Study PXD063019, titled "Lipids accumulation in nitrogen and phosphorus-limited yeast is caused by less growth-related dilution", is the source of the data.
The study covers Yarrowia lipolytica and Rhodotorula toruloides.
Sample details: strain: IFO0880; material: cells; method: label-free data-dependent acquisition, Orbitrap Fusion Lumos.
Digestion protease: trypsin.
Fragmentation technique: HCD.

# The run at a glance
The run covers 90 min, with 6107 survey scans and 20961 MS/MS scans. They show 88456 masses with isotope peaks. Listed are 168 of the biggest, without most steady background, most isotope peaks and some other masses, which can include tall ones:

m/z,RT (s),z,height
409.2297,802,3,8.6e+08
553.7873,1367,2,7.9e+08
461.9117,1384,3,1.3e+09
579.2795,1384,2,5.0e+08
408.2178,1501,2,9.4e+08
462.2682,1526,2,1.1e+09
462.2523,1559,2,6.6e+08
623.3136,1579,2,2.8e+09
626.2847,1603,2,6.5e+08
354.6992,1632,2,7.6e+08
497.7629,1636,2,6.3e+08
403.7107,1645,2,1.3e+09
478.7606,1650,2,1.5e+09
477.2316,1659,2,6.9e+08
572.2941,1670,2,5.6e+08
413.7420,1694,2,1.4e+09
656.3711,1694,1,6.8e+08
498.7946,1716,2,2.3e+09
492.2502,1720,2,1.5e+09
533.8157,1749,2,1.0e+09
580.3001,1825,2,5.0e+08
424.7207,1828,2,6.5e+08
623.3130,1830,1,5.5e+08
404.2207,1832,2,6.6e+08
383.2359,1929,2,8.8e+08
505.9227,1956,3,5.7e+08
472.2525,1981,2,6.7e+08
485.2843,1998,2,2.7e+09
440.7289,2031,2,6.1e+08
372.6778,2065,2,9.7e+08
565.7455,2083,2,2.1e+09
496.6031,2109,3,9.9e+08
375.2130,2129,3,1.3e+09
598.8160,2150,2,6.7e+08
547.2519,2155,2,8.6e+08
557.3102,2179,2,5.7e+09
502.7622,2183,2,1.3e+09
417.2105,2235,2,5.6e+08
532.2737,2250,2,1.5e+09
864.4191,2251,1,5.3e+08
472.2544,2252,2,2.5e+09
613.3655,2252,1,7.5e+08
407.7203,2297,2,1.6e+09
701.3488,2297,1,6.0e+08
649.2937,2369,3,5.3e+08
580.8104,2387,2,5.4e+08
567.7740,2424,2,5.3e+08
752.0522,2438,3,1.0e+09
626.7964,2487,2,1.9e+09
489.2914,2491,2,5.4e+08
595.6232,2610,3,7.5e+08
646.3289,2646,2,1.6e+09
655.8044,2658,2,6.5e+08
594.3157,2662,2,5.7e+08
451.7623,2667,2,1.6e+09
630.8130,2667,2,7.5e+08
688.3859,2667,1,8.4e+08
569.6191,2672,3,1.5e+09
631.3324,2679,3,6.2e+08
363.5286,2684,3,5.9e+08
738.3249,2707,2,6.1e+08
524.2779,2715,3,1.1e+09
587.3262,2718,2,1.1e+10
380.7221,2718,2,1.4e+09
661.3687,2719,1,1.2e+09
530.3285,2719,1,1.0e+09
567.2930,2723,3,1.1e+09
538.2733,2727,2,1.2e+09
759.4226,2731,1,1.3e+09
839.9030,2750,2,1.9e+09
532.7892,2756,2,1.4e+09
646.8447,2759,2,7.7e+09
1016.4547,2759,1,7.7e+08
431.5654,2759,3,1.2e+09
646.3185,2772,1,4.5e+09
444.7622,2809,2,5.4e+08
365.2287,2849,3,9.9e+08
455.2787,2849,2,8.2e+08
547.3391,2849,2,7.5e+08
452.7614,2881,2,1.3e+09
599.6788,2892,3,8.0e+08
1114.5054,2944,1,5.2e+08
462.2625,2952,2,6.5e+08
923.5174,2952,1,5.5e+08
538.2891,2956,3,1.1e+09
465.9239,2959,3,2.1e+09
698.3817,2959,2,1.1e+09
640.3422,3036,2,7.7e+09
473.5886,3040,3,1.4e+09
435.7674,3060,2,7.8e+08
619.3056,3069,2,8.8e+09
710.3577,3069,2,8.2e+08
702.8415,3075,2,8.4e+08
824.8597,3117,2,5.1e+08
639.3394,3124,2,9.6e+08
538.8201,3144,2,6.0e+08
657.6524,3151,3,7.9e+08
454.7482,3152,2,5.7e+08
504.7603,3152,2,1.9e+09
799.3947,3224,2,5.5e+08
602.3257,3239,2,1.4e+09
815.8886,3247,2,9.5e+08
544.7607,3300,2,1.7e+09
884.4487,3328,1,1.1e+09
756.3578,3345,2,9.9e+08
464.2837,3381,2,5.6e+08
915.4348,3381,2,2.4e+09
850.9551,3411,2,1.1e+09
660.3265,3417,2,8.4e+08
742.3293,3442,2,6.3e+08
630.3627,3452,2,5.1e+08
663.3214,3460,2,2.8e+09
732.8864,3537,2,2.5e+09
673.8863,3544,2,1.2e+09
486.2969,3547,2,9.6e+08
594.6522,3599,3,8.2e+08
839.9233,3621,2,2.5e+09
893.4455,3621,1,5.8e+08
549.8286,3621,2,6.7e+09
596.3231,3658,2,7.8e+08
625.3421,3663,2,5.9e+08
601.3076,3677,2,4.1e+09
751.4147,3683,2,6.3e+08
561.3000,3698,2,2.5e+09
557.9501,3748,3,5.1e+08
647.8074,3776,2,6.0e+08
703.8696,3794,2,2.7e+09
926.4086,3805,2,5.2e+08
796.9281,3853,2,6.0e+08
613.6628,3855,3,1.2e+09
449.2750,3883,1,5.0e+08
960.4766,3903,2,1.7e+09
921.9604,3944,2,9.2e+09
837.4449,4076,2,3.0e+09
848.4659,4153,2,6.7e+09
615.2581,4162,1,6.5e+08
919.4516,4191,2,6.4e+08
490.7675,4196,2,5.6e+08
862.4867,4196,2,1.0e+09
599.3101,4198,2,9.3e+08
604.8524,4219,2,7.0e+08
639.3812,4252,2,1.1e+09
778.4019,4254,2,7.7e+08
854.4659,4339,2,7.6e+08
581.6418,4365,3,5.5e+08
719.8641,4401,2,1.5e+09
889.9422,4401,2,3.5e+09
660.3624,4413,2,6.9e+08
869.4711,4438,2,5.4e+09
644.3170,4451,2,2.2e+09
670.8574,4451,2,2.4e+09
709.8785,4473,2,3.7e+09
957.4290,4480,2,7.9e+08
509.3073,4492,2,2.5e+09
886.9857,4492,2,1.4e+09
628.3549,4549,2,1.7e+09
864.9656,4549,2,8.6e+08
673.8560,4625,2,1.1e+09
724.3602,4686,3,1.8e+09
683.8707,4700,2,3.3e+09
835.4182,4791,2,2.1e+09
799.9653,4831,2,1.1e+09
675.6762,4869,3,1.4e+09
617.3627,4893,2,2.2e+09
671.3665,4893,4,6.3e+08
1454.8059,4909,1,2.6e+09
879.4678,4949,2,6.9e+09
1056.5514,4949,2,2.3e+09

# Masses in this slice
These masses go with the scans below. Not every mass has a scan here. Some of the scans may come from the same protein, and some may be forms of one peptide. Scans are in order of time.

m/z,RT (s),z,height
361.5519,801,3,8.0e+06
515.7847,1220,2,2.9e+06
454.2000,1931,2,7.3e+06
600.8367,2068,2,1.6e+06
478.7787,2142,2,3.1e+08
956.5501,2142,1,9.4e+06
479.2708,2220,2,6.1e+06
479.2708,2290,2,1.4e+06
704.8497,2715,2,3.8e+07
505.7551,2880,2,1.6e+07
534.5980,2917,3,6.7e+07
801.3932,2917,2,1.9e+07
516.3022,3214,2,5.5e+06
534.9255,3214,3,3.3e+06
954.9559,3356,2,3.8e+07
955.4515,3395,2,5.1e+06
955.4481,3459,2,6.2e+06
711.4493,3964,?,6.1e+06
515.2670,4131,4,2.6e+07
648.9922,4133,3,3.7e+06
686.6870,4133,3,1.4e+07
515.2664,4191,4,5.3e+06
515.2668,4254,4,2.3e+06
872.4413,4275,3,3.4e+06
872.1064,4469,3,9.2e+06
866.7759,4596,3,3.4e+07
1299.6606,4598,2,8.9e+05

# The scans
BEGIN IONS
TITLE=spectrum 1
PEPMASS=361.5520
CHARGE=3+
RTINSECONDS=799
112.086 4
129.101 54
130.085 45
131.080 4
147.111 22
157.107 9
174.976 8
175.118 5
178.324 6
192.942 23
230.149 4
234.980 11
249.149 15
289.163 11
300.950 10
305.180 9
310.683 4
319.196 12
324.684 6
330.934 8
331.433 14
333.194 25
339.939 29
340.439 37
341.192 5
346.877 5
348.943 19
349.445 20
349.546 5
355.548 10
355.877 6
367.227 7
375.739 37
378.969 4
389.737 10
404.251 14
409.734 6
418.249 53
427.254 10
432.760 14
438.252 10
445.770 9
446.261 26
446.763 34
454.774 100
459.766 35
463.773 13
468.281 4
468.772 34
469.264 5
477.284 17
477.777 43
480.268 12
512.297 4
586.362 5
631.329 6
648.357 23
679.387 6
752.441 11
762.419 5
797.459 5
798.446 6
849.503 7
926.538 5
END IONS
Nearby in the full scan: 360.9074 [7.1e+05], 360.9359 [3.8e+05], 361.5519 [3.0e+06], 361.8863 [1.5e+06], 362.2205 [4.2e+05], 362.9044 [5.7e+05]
Peak labels: y9-H2O²⁺ 454.774, y1-H2O 129.101, b8²⁺ 418.249, y1-NH3 130.085, b9-H2O²⁺ 459.766, b9²⁺ 468.772, b6²⁺ 333.194, b6-NH3 648.357, y1 147.111, b4²⁺ 249.149, y9²⁺ 463.773, b4-NH3 480.268, b5-NH3²⁺ 289.163, b7²⁺ 389.737, precursor-H2O³⁺ 355.548, y3 305.180, b8-NH3²⁺ 409.734, precursor-NH3³⁺ 355.877, b6-NH3²⁺ 324.684, y6 586.362, b3 341.192, y9 926.538, Imm-R-NH3 112.086, y2-H2O 230.149
Peptide call: RPSRPAIGTK - strong, 95%
Protein: BY PROTMAP: gi|472584437|gb|EMS22031.1| vacuolar import and degradation protein [Rhodosporidium toruloides NP11] (FGENESH: predicted gene_17.169, A0A0K3CSF1)

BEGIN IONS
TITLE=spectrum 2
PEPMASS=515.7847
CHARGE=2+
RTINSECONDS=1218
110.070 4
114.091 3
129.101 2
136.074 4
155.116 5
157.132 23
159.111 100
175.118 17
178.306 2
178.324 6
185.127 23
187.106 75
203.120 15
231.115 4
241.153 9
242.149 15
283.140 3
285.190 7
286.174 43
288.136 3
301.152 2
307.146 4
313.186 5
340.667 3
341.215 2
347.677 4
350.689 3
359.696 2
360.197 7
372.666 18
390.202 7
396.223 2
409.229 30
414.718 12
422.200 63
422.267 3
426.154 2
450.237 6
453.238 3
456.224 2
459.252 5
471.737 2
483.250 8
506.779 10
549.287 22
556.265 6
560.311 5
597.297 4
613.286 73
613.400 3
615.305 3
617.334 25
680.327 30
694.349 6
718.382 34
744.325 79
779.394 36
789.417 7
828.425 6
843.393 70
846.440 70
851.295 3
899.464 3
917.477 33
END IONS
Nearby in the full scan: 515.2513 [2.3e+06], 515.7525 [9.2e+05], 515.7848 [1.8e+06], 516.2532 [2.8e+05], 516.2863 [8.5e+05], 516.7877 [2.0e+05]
Peak labels: y9 846.440, y7 718.382, y10 917.477, y6 617.334, b2 185.127, a2 157.132, y1 175.118, b3 242.149, y9-H2O²⁺ 414.718, precursor-H2O²⁺ 506.779, y8 789.417, a4 285.190, y3 360.197, y10-H2O²⁺ 450.237, y9-H2O 828.425, b4 313.186, y5 560.311, y10-H2O 899.464, y7-H2O²⁺ 350.689, int AGAT 301.152, y7²⁺ 359.696, b5-H2O 396.223
Peptide call: IAGATGTVGQR - very strong, 99%
Protein: Aspartate-semialdehyde dehydrogenase (FGENESH: predicted gene_12.232, A0A0K3CSP2)

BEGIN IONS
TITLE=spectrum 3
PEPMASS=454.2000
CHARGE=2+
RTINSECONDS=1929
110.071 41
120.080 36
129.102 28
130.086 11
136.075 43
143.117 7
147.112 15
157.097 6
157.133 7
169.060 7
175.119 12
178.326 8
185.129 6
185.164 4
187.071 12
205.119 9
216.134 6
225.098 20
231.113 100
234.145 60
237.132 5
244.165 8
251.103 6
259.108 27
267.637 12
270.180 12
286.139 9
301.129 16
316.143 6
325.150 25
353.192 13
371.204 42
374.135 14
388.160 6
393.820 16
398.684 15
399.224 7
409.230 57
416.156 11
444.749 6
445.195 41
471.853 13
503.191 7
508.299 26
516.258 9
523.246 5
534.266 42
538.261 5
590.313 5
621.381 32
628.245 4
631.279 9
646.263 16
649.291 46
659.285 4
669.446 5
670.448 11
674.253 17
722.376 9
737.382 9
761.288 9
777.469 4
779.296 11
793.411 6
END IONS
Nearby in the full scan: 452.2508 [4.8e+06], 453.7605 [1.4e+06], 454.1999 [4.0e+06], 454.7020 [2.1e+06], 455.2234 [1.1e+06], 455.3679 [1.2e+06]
Peak labels: a2 231.113, y2 234.145, y5 649.291, Imm-Y 136.075, y3 371.204, y4 534.266, precursor-H2O²⁺ 445.195, Imm-H 110.071, Imm-F 120.080, y1-H2O 129.102, b2 259.108, y5²⁺ 325.150, int HS 225.098, b5 674.253, a5 646.263, int YH 301.129, y1 147.112, y6²⁺ 398.684, b3 374.135, y3-H2O 353.192, y4²⁺ 267.637, int DYH 416.156, y1-NH3 130.086, b6 761.288, y4-H2O 516.258, y5-H2O 631.279, int DYHS 503.191, y2-H2O 216.134, int YHS 388.160, y5-H2O²⁺ 316.143
Peptide call: [-18.0106]-EFDYHSK - strong, 90%
Protein: Aspartate-semialdehyde dehydrogenase (FGENESH: predicted gene_12.232, A0A0K3CSP2)

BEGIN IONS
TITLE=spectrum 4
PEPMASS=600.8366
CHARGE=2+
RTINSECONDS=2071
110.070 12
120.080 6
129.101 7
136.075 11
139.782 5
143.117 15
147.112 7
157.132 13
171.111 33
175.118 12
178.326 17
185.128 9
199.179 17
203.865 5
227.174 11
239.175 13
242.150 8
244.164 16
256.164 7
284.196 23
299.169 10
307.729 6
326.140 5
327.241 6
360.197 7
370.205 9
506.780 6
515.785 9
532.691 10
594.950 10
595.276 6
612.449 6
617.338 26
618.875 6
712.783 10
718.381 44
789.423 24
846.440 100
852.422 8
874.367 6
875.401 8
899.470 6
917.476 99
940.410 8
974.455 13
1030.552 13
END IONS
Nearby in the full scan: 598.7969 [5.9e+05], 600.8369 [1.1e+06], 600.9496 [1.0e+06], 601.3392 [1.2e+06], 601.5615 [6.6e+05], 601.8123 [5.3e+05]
Against scan 2, this peptide measures about 170.10 Da heavier. The peaks in common include that scan's y1, y3, y6, y7, y8, y9 and y10.
Peak labels: y9 846.440, y10 917.476, y7 718.381, b2 171.111, y6 617.338, y8 789.423, b3 284.196, a2 143.117, y11 1030.552, int AI-CO 157.132, y1 175.118, int AI 185.128, y11²⁺ 515.785, int IAG 242.150, int AIA 256.164, y3 360.197, y10-H2O 899.470, y11-H2O²⁺ 506.780
Peptide call: VAIAGATGTVGQR - very strong, 99%
Protein: Aspartate-semialdehyde dehydrogenase (FGENESH: predicted gene_12.232, A0A0K3CSP2)

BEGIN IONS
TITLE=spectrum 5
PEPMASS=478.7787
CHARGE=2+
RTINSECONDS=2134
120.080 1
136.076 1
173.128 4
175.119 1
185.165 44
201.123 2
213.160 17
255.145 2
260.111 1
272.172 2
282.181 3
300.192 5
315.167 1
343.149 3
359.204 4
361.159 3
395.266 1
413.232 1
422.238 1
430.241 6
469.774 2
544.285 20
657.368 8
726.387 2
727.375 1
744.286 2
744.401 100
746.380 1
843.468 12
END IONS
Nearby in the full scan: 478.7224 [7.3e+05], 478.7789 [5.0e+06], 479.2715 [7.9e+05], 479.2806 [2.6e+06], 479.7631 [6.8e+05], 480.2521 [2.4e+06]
Peak labels: y7 744.401, a2 185.165, y5 544.285, b2 213.160, y8 843.468, y6 657.368, y4 430.241, b3 300.192, int SL-CO 173.128, y3 359.204, b3-H2O 282.181, precursor-H2O²⁺ 469.774, y2-NH3 255.145, y2 272.172, int SL 201.123, y7-H2O 726.387, y1 175.119, y7-NH3 727.375, y8-H2O²⁺ 413.232, y8²⁺ 422.238, int SLN 315.167, b4-H2O 395.266
Peptide call: IVSLNASPR - very strong, 99%
Protein: Aspartate-semialdehyde dehydrogenase (FGENESH: predicted gene_12.232, A0A0K3CSP2)

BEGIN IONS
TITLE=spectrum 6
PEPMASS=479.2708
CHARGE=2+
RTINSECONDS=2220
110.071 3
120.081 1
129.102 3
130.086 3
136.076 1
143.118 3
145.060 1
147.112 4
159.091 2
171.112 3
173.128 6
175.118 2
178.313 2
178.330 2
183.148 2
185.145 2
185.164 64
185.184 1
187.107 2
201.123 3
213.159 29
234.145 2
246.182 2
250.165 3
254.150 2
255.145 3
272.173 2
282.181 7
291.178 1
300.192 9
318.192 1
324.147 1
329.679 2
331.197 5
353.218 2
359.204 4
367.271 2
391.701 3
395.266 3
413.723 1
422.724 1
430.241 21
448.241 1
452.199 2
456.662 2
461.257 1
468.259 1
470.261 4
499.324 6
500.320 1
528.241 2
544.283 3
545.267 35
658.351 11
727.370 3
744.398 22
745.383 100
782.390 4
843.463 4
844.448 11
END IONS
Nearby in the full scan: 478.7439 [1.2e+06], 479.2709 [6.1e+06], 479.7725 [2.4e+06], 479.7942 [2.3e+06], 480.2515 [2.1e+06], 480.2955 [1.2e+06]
Relative to scan 5, the neutral mass is about 0.98 Da heavier. The peaks in common include that scan's b2, b3, y1, y2, y3 and y4. Moved by the same mass, divided by the ion's charge: scan 5's y5 to 545.267, y6 to 658.351, y7 to 745.383, y8 to 844.448, y8²⁺ to 422.724.
Peak labels: y7 745.383, a2 185.164, y5 545.267, b2 213.159, y4 430.241, y8 844.448, y6 658.351, b3 300.192, b3-H2O 282.181, int SL-CO 173.128, precursor-H2O²⁺ 470.261, y3 359.204, y7-H2O 727.370, y2-NH3 255.145, b4-H2O 395.266, int SL 201.123, y5-NH3 528.241, y2 272.173, int VS 187.107, y6²⁺ 329.679, y1 175.118, y8-H2O²⁺ 413.723, y8²⁺ 422.724
Peptide call: IVSLN[+0.9840]ASPR - very strong, 99%
Protein: Aspartate-semialdehyde dehydrogenase (FGENESH: predicted gene_12.232, A0A0K3CSP2)

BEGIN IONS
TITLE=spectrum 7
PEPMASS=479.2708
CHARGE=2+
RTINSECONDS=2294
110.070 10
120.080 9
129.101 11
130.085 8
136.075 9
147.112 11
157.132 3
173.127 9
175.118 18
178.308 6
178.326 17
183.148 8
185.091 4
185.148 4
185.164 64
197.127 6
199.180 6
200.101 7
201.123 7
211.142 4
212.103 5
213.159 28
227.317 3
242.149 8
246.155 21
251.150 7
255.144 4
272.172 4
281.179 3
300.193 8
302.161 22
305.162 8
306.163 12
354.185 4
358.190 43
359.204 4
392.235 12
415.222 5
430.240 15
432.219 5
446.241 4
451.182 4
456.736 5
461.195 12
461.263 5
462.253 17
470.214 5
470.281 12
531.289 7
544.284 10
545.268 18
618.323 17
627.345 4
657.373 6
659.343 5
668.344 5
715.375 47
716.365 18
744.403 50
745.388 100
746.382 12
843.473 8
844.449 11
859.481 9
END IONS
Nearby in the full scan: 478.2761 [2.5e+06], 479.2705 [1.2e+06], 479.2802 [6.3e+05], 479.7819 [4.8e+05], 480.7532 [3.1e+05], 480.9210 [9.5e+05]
Same precursor as scan 6. Shared peaks include that scan's b3, y1, y2, y3, y4, y5, y7 and y8.
Peak labels: y7 745.388, a2 185.164, b2 213.159, y1 175.118, y5 545.268, y4 430.240, y8 844.449, b3 300.193, int VSLN[+0.9840] 415.222, y3 359.204, y2 272.172, y2-NH3 255.144
Peptide call: IVSLN[+0.9840]ASPR - very strong, 98%
Protein: Aspartate-semialdehyde dehydrogenase (FGENESH: predicted gene_12.232, A0A0K3CSP2)

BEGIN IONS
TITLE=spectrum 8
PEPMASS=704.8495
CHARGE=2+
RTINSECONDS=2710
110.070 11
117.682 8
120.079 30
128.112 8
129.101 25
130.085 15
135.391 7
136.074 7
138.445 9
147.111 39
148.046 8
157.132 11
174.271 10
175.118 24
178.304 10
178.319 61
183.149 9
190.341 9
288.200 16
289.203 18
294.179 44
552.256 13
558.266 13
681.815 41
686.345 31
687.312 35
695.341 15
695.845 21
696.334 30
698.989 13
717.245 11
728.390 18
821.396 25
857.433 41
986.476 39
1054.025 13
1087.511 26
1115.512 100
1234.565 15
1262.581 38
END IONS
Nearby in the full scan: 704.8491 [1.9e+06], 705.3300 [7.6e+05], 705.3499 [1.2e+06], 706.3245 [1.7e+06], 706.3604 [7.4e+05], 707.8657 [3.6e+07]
Peak labels: b9 1115.512, y2 294.179, b7 857.433, y1 147.111, b8 986.476, b10 1262.581, Imm-F 120.079, precursor-NH3²⁺ 696.334, a9 1087.511, y1-H2O 129.101, precursor-H2O²⁺ 695.845, b6 728.390, y1-NH3 130.085, y10-H2O 1234.565, b9²⁺ 558.266, y4 552.256
Peptide call: RVEETLEEEFK - moderate, 80%
Protein: BY PROTMAP: gi|472584437|gb|EMS22031.1| vacuolar import and degradation protein [Rhodosporidium toruloides NP11] (FGENESH: predicted gene_17.169, A0A0K3CSF1), if the peptide is right

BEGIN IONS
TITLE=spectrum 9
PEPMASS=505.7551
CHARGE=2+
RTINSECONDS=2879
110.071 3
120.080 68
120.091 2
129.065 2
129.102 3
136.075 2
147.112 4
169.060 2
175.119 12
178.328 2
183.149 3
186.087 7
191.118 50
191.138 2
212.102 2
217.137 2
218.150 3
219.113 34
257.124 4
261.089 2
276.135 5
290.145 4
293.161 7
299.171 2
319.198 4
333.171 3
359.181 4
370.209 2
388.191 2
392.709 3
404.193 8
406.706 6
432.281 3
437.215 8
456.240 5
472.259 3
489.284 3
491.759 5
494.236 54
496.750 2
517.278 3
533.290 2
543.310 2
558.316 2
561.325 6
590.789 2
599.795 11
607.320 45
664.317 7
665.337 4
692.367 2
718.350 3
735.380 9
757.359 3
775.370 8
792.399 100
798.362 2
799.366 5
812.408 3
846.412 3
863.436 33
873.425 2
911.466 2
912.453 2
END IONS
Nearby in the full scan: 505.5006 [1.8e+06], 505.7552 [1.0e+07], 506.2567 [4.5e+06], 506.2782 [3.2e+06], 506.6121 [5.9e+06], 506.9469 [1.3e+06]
Peak labels: y7 792.399, Imm-F 120.080, y4 494.236, a2 191.118, y5 607.320, b2 219.113, y8 863.436, y1 175.119, y6 735.380, y7-NH3 775.370, b4 404.193, y3 437.215, int GQ 186.087, b3 276.135, int AGQ 257.124, y2 290.145, a5 489.284, y6-NH3 718.350, b5 517.278, y8-NH3 846.412, y7-NH3²⁺ 388.191, int AGQL 370.209, int GQL 299.171, precursor-H2O²⁺ 496.750, int AG 129.065
Peptide call: FAGQLGFDR - very strong, 99%
Protein: BY PROTMAP: gi|472584437|gb|EMS22031.1| vacuolar import and degradation protein [Rhodosporidium toruloides NP11] (FGENESH: predicted gene_17.169, A0A0K3CSF1)

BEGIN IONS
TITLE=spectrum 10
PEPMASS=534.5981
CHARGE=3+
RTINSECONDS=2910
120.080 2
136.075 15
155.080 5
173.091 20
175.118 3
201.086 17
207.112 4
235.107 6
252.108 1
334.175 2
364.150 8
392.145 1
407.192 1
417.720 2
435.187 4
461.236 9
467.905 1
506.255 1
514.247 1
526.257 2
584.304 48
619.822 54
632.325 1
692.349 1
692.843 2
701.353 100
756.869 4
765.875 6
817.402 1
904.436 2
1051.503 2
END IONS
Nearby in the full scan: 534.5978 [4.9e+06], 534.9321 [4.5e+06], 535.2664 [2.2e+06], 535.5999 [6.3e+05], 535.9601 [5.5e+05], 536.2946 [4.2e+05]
Peak labels: y12²⁺ 701.353, y11²⁺ 619.822, y10²⁺ 584.304, a2 173.091, b2 201.086, Imm-Y 136.075, y8²⁺ 461.236, b3 364.150, y13²⁺ 765.875, int YA 235.107, int YA-CO 207.112, b4 435.187, y13-H2O²⁺ 756.869, y1 175.118, y8-NH3 904.436, y9-NH3 1051.503, y12-NH3²⁺ 692.843, Imm-F 120.080, int YAV 334.175, y7²⁺ 417.720, y9-NH3²⁺ 526.257, y12-H2O²⁺ 692.349, y12³⁺ 467.905, y5-NH3 632.325, y7-NH3 817.402, a4 407.192
Peptide call: AEYAVFSNAGNFRR - very strong, 99%
Protein: Aspartate-semialdehyde dehydrogenase (FGENESH: predicted gene_12.232, A0A0K3CSP2)

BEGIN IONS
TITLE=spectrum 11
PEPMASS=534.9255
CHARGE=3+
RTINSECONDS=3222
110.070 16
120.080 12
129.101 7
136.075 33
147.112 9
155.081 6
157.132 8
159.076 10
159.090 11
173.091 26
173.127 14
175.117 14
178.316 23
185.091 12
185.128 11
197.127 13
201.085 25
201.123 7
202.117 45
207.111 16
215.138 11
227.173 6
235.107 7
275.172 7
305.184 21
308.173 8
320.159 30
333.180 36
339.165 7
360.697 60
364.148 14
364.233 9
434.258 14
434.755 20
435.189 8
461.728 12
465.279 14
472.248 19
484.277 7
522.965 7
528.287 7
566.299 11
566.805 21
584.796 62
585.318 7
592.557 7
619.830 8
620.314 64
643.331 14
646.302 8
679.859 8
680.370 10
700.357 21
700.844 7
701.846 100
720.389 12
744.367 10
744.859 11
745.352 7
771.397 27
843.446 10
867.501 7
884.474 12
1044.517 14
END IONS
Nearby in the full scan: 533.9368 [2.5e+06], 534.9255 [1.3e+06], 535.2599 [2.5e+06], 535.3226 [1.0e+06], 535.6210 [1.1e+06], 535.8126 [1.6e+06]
Against scan 10, this peptide measures about 0.98 Da heavier. The peaks in common include that scan's b2, b3, b4 and y1. Shifted by that mass, divided by the ion's charge: scan 10's y8²⁺ to 461.728, y10²⁺ to 584.796, y11²⁺ to 620.314, y12²⁺ to 701.846.
Peak labels: y12²⁺ 701.846, y11²⁺ 620.314, y10²⁺ 584.796, y6²⁺ 360.697, Imm-Y 136.075, a2 173.091, b2 201.085, int YA-CO 207.111, b3 364.148, y1 175.117, Imm-F 120.080, y8²⁺ 461.728, y6 720.389, b4 435.189, int YA 235.107
Peptide call: AEYAVFSN[+0.9840]AGNFRR - strong, 90%
Protein: Aspartate-semialdehyde dehydrogenase (FGENESH: predicted gene_12.232, A0A0K3CSP2)

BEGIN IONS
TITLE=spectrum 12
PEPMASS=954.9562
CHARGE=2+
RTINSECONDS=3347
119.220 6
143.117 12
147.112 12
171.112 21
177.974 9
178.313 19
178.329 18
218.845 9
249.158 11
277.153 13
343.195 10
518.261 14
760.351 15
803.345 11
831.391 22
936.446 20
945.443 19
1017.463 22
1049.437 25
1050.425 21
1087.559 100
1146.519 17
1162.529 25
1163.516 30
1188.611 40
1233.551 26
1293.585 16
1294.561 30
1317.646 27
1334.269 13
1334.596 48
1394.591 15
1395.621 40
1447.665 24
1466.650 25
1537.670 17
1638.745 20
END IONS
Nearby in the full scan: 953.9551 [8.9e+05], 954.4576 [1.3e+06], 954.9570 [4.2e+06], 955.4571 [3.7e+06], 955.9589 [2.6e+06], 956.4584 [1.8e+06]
Peak labels: y13 1334.596, y12 1233.551, y14 1447.665, y9 831.391, y10 1017.463, y11 1146.519, y8 760.351, y5 518.261, b2 277.153, y1 147.112, a2 249.158, int QLT 343.195
Peptide call: LYGQLTSEWANGAGDQAK - very strong, 99%
Protein: Proteasome 26S subunit (FGENESH: predicted gene_5.108, A0A0K3CDM6)

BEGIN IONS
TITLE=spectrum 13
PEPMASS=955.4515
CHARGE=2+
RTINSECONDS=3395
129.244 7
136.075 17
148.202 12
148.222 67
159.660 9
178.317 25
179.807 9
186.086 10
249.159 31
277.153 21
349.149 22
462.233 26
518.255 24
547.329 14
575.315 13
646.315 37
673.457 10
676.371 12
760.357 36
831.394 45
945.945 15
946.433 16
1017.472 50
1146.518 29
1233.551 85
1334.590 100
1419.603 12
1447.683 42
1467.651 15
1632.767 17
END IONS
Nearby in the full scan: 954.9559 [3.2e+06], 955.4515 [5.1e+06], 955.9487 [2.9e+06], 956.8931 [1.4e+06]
Peak labels: y13 1334.590, y12 1233.551, y10 1017.472, y9 831.394, y14 1447.683, y7 646.315, y8 760.357, a2 249.159, y11 1146.518, b4 462.233, y5 518.255, int YGQ 349.149, b2 277.153, Imm-Y 136.075, y16 1632.767, precursor-NH3²⁺ 946.433, precursor-H2O²⁺ 945.945, b5 575.315, b6 676.371, int GQ 186.086
Peptide call: LYGQLTSEWANGAGDQAK selected as M+1 - strong, 90%
Protein: Proteasome 26S subunit (FGENESH: predicted gene_5.108, A0A0K3CDM6)

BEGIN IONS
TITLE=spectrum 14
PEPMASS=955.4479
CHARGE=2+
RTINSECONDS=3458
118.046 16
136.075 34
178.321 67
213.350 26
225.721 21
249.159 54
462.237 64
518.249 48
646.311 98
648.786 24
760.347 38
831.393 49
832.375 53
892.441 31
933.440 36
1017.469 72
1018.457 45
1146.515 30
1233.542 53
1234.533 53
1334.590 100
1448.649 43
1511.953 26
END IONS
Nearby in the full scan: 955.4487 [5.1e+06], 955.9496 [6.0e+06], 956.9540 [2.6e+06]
Peak labels: no assignments
Peptide call: none found

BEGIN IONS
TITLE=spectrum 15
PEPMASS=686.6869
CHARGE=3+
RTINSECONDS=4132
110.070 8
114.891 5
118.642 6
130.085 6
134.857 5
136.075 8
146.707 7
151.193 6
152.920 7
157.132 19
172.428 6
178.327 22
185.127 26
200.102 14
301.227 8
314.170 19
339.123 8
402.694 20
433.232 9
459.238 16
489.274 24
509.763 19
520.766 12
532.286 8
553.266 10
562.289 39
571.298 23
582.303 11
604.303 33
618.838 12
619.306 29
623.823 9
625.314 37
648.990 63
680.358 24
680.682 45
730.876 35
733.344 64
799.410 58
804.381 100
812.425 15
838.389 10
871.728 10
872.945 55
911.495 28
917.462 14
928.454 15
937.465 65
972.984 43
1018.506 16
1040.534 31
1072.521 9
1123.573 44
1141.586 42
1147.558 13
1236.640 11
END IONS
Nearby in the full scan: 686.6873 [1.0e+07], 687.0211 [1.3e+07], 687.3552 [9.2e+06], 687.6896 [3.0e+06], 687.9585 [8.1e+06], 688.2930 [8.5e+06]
Peak labels: y7 804.381, y16²⁺ 937.465, y6 733.344, y17³⁺ 648.990, y14²⁺ 799.410, y15²⁺ 872.945, precursor-H2O³⁺ 680.682, b10-H2O 1123.573, y17²⁺ 972.984, b10 1141.586, b10-H2O²⁺ 562.289, y16³⁺ 625.314, y13²⁺ 730.876, y5 604.303, b9 1040.534, b8 911.495, b2 185.127, y12²⁺ 680.358, y4 489.274, b10²⁺ 571.298, y7²⁺ 402.694, y9²⁺ 509.763, b3 314.170, a2 157.132, y9 1018.506, y8²⁺ 459.238, y16-H2O²⁺ 928.454, b7 812.425, y8 917.462, y10 1147.558, b11-H2O²⁺ 618.838, b9²⁺ 520.766, y15³⁺ 582.303, y11²⁺ 623.823, Imm-H 110.070, y1-NH3 130.085
Peptide call: IAEFHTLVETLAEDEGRK - very strong, 99%
Protein: Proteasome 26S subunit (FGENESH: predicted gene_5.108, A0A0K3CDM6)

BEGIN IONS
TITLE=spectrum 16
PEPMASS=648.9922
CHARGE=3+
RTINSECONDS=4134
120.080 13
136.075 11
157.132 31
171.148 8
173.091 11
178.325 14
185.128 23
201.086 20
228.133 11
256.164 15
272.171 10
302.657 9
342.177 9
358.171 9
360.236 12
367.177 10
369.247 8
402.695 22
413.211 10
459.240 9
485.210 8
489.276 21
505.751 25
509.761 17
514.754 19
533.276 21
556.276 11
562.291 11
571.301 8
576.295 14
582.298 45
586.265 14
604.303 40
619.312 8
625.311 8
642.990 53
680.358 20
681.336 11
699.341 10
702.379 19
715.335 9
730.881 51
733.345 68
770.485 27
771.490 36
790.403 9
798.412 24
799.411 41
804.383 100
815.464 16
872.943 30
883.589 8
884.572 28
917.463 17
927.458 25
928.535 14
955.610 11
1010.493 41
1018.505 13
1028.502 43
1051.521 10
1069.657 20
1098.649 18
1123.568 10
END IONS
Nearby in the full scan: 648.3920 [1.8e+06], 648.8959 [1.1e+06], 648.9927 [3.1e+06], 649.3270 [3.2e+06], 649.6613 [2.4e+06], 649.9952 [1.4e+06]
Against scan 15, this peptide measures about 113.08 Da lighter. The two peak together, so the shorter may have broken off the longer in the ion source. The peaks in common include scan 15's y9, y9²⁺, y12²⁺, y13²⁺, y14²⁺, y15²⁺, y15³⁺ and y16³⁺. Moved by the same mass: scan 15's b3 to 201.086 (b2 here), b7 to 699.341 (b6 here), b8 to 798.412 (b7 here), b9 to 927.458 (b8 here), b10 to 1028.502 (b9 here).
Peak labels: y7 804.383, y6 733.345, precursor-H2O³⁺ 642.990, y13²⁺ 730.881, y15³⁺ 582.298, b9 1028.502, b9-H2O 1010.493, y14²⁺ 799.411, y5 604.303, int LA-CO 157.132, y15²⁺ 872.943, b8 927.458, b9-H2O²⁺ 505.751, b7 798.412, int LA 185.128, y7²⁺ 402.695, y14³⁺ 533.276, y4 489.276, y12²⁺ 680.358, b2 201.086, b9²⁺ 514.754, y9²⁺ 509.761, y8 917.463, b5 586.265, Imm-F 120.080, y9 1018.505, y3 360.236, b6-H2O 681.336, a2 173.091, b10-H2O²⁺ 562.291, b10-H2O 1123.568, y6²⁺ 367.177, b6 699.341, y14-H2O²⁺ 790.403, y8²⁺ 459.240, y6-H2O 715.335, y5²⁺ 302.657, y6-H2O²⁺ 358.171, b10²⁺ 571.301, b4 485.210, y16³⁺ 625.311
Peptide call: AEFHTLVETLAEDEGRK - very strong, 99%
Protein: Proteasome 26S subunit (FGENESH: predicted gene_5.108, A0A0K3CDM6)

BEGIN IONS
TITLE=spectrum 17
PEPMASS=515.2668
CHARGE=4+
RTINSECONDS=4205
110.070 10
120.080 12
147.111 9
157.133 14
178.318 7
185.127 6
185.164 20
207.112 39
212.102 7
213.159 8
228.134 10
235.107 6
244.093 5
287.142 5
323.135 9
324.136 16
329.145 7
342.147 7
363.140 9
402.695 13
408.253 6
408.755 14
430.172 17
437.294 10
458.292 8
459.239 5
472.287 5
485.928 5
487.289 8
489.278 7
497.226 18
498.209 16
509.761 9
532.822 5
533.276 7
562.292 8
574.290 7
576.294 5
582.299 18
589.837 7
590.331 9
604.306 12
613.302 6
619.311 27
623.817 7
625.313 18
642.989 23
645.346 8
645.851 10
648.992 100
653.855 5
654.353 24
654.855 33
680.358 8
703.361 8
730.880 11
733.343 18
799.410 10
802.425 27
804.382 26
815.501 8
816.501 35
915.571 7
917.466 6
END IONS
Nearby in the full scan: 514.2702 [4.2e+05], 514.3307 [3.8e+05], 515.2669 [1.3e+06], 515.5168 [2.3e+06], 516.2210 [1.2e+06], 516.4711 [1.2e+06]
Same neutral mass as scan 15, in a different charge state. The peaks in common include scan 15's y9²⁺, y11²⁺, y12²⁺, y13²⁺, y14²⁺, y15³⁺, y16³⁺ and y17³⁺.
Peak labels: y17³⁺ 648.992, b12-H2O²⁺ iso1 654.855, y7 804.382, b12-H2O²⁺ 654.353, int LV-CO 185.164, y16³⁺ 625.313, y15³⁺ 582.299, y6 733.343, a2 157.133, y7²⁺ 402.695, y5 604.306, Imm-F 120.080, y13²⁺ 730.880, y14²⁺ 799.410, Imm-H 110.070, y9²⁺ 509.761, y1 147.111, b10-H2O²⁺ 562.292, y12²⁺ 680.358, int LV 213.159, y14³⁺ 533.276, y11²⁺ 623.817, y4 489.278, y8 917.466, b2 185.127, y8²⁺ 459.239
Peptide call: IAEFHTLVETLAEDEGRK - very strong, 99%
Protein: Proteasome 26S subunit (FGENESH: predicted gene_5.108, A0A0K3CDM6)

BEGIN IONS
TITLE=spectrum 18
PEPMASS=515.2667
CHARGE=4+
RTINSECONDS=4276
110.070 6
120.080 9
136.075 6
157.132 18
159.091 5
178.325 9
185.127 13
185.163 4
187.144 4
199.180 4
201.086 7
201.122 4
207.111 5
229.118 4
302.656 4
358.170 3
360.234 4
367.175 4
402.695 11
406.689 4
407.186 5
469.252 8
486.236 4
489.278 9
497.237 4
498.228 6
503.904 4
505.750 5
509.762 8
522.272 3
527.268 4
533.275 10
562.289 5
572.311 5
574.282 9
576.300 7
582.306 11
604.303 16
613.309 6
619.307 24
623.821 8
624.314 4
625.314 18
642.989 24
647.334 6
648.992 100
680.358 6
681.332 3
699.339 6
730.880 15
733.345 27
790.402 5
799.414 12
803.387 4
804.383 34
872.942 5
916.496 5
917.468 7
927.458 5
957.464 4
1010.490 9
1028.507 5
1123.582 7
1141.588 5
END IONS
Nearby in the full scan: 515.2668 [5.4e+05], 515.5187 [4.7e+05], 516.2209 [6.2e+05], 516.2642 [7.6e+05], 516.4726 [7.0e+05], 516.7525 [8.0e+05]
Same precursor as scan 17. The peaks in common include that scan's y11²⁺, y12²⁺, y13²⁺, y14²⁺, y14³⁺, y15³⁺, y16³⁺ and y17³⁺.
Peak labels: y17³⁺ 648.992, y7 804.383, y6 733.345, a2 157.132, y16³⁺ 625.314, y5 604.303, y13²⁺ 730.880, b2 185.127, y14²⁺ 799.414, y15³⁺ 582.306, y7²⁺ 402.695, y14³⁺ 533.275, Imm-F 120.080, y4 489.278, y10²⁺ 574.282, y11²⁺ 623.821, y9²⁺ 509.762, y8 917.468, b10-H2O 1123.582, int AE 201.086, y12²⁺ 680.358, Imm-H 110.070, b6 699.339, b10 1141.588, b10-H2O²⁺ 562.289, y15²⁺ 872.942, y14-H2O²⁺ 790.402, int VE 229.118, y3 360.234, y5²⁺ 302.656, y6²⁺ 367.175, int VE-CO 201.122, y6-H2O²⁺ 358.170, b6-H2O 681.332
Peptide call: IAEFHTLVETLAEDEGRK - very strong, 99%
Protein: Proteasome 26S subunit (FGENESH: predicted gene_5.108, A0A0K3CDM6)

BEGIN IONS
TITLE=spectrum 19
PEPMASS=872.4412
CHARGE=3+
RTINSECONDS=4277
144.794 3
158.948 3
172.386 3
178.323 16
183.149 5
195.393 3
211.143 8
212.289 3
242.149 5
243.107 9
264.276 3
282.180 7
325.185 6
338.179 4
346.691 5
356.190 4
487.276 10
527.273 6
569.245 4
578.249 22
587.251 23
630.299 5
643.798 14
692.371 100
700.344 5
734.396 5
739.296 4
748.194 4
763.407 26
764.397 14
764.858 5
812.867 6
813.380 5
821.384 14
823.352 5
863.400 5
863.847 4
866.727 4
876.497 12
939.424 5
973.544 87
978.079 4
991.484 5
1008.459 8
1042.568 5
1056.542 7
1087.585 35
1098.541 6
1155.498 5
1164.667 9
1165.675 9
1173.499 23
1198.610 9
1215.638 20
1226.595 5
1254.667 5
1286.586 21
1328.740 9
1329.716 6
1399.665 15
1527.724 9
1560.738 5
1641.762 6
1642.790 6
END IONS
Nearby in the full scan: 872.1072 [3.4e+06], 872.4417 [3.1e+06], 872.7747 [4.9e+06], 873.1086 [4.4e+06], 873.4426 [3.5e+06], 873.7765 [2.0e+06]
Peak labels: y6 692.371, y9 973.544, y10 1087.585, y7 763.407, b10²⁺ 587.251, b10 1173.499, b10-H2O²⁺ 578.249, b11 1286.586, y11 1215.638, b12 1399.665, b14²⁺ 821.384, b11²⁺ 643.798, y8 876.497, y9²⁺ 487.276, b13 1527.724, y11-NH3 1198.610, int NQ 243.107, y12 1328.740, b9-H2O 1008.459, int PL 211.143, int PLA 282.180, b14 1641.762, int NPL 325.185, b14-NH3²⁺ 812.867, int LQ 242.149, b8 939.424, b10-H2O 1155.498, b12²⁺ 700.344, int PL-CO 183.149, y6²⁺ 346.691, int LQN 356.190, y2 338.179
Peptide call: VMLHNQDTSM[+15.9949]ILQNPLAPGSLYR selected as M+1 - strong, 85%
Protein: BY PROTMAP: gi|472584437|gb|EMS22031.1| vacuolar import and degradation protein [Rhodosporidium toruloides NP11] (FGENESH: predicted gene_17.169, A0A0K3CSF1)

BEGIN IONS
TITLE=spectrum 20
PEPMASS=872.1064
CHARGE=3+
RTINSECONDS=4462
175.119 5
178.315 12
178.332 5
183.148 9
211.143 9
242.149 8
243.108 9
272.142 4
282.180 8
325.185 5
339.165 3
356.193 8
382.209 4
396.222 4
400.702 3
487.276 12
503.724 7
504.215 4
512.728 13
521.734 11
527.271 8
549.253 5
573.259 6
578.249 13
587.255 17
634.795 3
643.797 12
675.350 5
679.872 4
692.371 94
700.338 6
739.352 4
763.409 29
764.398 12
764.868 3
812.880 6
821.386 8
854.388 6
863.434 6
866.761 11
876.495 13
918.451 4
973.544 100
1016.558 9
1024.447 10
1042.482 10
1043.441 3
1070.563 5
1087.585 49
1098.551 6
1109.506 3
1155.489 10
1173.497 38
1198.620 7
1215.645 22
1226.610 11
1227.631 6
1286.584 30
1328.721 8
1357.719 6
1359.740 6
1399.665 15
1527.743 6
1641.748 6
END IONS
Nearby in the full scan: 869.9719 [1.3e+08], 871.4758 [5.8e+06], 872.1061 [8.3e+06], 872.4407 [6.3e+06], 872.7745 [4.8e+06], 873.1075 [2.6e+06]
Peak labels: y9 973.544, y6 692.371, y10 1087.585, b10 1173.497, b11 1286.584, y7 763.409, y11 1215.645, b10²⁺ 587.255, b12 1399.665, b9-H2O²⁺ 512.728, y8 876.495, b10-H2O²⁺ 578.249, y9²⁺ 487.276, b11²⁺ 643.797, b9²⁺ 521.734, b10-H2O 1155.489, b9-H2O 1024.447, int PL-CO 183.148, int NQ 243.108, int PL 211.143, int LQ 242.149, int LQN 356.193, b14²⁺ 821.386, int PLA 282.180, y12 1328.721, y11-NH3 1198.620, b12²⁺ 700.338, b13 1527.743, b7 854.388, b14 1641.748, b14-NH3²⁺ 812.880, y1 175.119, y6-NH3 675.350, int NPL 325.185, y10-NH3 1070.563, int NPLA 396.222, y7²⁺ 382.209, b6 739.352, b11-H2O²⁺ 634.795, b10-CH4SO 1109.506
Peptide call: VM[+15.9949]LHNQDTSMILQNPLAPGSLYR - very strong, 99%
Protein: BY PROTMAP: gi|472584437|gb|EMS22031.1| vacuolar import and degradation protein [Rhodosporidium toruloides NP11] (FGENESH: predicted gene_17.169, A0A0K3CSF1)

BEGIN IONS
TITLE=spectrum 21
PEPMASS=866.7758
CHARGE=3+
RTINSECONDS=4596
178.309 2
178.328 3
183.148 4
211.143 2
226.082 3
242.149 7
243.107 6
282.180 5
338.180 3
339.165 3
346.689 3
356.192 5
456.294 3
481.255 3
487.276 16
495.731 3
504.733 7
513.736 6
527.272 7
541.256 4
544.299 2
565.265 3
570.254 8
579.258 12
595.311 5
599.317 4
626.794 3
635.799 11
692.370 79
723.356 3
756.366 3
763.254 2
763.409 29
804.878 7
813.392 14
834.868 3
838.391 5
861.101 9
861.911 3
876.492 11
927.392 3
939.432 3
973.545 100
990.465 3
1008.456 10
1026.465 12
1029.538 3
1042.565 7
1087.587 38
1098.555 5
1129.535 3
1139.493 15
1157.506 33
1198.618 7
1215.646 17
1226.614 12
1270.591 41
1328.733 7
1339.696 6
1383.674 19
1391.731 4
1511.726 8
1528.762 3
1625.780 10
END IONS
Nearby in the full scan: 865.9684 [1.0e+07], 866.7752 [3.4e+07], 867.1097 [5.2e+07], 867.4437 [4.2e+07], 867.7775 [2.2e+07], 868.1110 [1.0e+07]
Compared with scan 20, the neutral mass is about 15.99 Da lighter. Shared peaks include that scan's y6, y7, y8, y9, y9²⁺, y10, y11 and y12. Moved by the same mass, divided by the ion's charge: scan 20's b6 to 723.356, b7 to 838.391, b9²⁺ to 513.736, b10 to 1157.506, b10²⁺ to 579.258.
Peak labels: y9 973.545, y6 692.370, b11 1270.591, y10 1087.587, b10 1157.506, y7 763.409, b12 1383.674, y11 1215.646, y9²⁺ 487.276, b10-H2O 1139.493, b14²⁺ 813.392, b10²⁺ 579.258, b9 1026.465, b11²⁺ 635.799, y8 876.492, b14 1625.780, b9-H2O 1008.456, precursor-NH3³⁺ 861.101, b10-H2O²⁺ 570.254, b13 1511.726, y12 1328.733, b9-H2O²⁺ 504.733, y11-NH3 1198.618, int LQ 242.149, b14-NH3²⁺ 804.878, int NQ 243.107, b9²⁺ 513.736, b7 838.391, int LQN 356.192, int PLA 282.180, int PL-CO 183.148, y11-H2O²⁺ 599.317, b8 939.432, b15²⁺ 861.911, y6²⁺ 346.689, b4 481.255, b13²⁺ 756.366, b11-H2O²⁺ 626.794, y2 338.180, b6 723.356, int PL 211.143, y10²⁺ 544.299
Peptide call: VMLHNQDTSMILQNPLAPGSLYR - very strong, 99%
Protein: BY PROTMAP: gi|472584437|gb|EMS22031.1| vacuolar import and degradation protein [Rhodosporidium toruloides NP11] (FGENESH: predicted gene_17.169, A0A0K3CSF1)

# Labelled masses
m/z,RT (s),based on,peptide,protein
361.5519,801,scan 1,RPSRPAIGTK,BY PROTMAP: gi|472584437|gb|EMS22031.1| vacuolar import and degradation protein [Rhodosporidium toruloides NP11] (A0A0K3CSF1)
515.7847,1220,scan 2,IAGATGTVGQR,Aspartate-semialdehyde dehydrogenase (A0A0K3CSP2)
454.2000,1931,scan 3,[-18.0106]-EFDYHSK,Aspartate-semialdehyde dehydrogenase (A0A0K3CSP2)
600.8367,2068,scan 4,VAIAGATGTVGQR,Aspartate-semialdehyde dehydrogenase (A0A0K3CSP2)
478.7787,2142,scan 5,IVSLNASPR,Aspartate-semialdehyde dehydrogenase (A0A0K3CSP2)
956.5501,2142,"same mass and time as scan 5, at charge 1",IVSLNASPR,Aspartate-semialdehyde dehydrogenase (A0A0K3CSP2)
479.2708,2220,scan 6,IVSLN[+0.9840]ASPR,Aspartate-semialdehyde dehydrogenase (A0A0K3CSP2)
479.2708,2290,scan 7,IVSLN[+0.9840]ASPR,Aspartate-semialdehyde dehydrogenase (A0A0K3CSP2)
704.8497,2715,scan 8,RVEETLEEEFK (uncertain),"BY PROTMAP: gi|472584437|gb|EMS22031.1| vacuolar import and degradation protein [Rhodosporidium toruloides NP11] (A0A0K3CSF1), if the peptide is right"
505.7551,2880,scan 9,FAGQLGFDR,BY PROTMAP: gi|472584437|gb|EMS22031.1| vacuolar import and degradation protein [Rhodosporidium toruloides NP11] (A0A0K3CSF1)
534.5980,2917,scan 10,AEYAVFSNAGNFRR,Aspartate-semialdehyde dehydrogenase (A0A0K3CSP2)
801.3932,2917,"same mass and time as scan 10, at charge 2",AEYAVFSNAGNFRR,Aspartate-semialdehyde dehydrogenase (A0A0K3CSP2)
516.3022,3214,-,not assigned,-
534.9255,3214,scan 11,AEYAVFSN[+0.9840]AGNFRR,Aspartate-semialdehyde dehydrogenase (A0A0K3CSP2)
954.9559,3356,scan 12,LYGQLTSEWANGAGDQAK,Proteasome 26S subunit (A0A0K3CDM6)
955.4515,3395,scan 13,LYGQLTSEWANGAGDQAK selected as M+1,Proteasome 26S subunit (A0A0K3CDM6)
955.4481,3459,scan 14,not assigned,-
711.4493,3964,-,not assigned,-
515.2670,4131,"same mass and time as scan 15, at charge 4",IAEFHTLVETLAEDEGRK,Proteasome 26S subunit (A0A0K3CDM6)
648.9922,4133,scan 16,AEFHTLVETLAEDEGRK,Proteasome 26S subunit (A0A0K3CDM6)
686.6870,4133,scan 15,IAEFHTLVETLAEDEGRK,Proteasome 26S subunit (A0A0K3CDM6)
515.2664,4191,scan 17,IAEFHTLVETLAEDEGRK,Proteasome 26S subunit (A0A0K3CDM6)
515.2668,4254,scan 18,IAEFHTLVETLAEDEGRK,Proteasome 26S subunit (A0A0K3CDM6)
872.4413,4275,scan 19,VMLHNQDTSM[+15.9949]ILQNPLAPGSLYR selected as M+1,BY PROTMAP: gi|472584437|gb|EMS22031.1| vacuolar import and degradation protein [Rhodosporidium toruloides NP11] (A0A0K3CSF1)
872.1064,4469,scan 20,VM[+15.9949]LHNQDTSMILQNPLAPGSLYR,BY PROTMAP: gi|472584437|gb|EMS22031.1| vacuolar import and degradation protein [Rhodosporidium toruloides NP11] (A0A0K3CSF1)
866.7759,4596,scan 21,VMLHNQDTSMILQNPLAPGSLYR,BY PROTMAP: gi|472584437|gb|EMS22031.1| vacuolar import and degradation protein [Rhodosporidium toruloides NP11] (A0A0K3CSF1)
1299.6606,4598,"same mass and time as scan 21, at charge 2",VMLHNQDTSMILQNPLAPGSLYR,BY PROTMAP: gi|472584437|gb|EMS22031.1| vacuolar import and degradation protein [Rhodosporidium toruloides NP11] (A0A0K3CSF1)

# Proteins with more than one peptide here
- Scans 1, 9, 19, 20 and 21: 3 peptides of BY PROTMAP: gi|472584437|gb|EMS22031.1| vacuolar import and degradation protein [Rhodosporidium toruloides NP11] (FGENESH: predicted gene_17.169, A0A0K3CSF1). These scans cover residues 552-561, 621-643 and 791-799 of its 927 residues. Scan 8 may belong here too.
- Scans 2, 3, 4, 5, 6, 7, 10 and 11: 5 peptides of Aspartate-semialdehyde dehydrogenase (FGENESH: predicted gene_12.232, A0A0K3CSP2). These scans cover residues 10-22, 35-43, 103-116 and 230-236 of its 363 residues.
- Scans 12, 13, 15, 16, 17 and 18: 3 peptides of Proteasome 26S subunit (FGENESH: predicted gene_5.108, A0A0K3CDM6). These scans cover residues 9-26 and 120-137 of its 294 residues.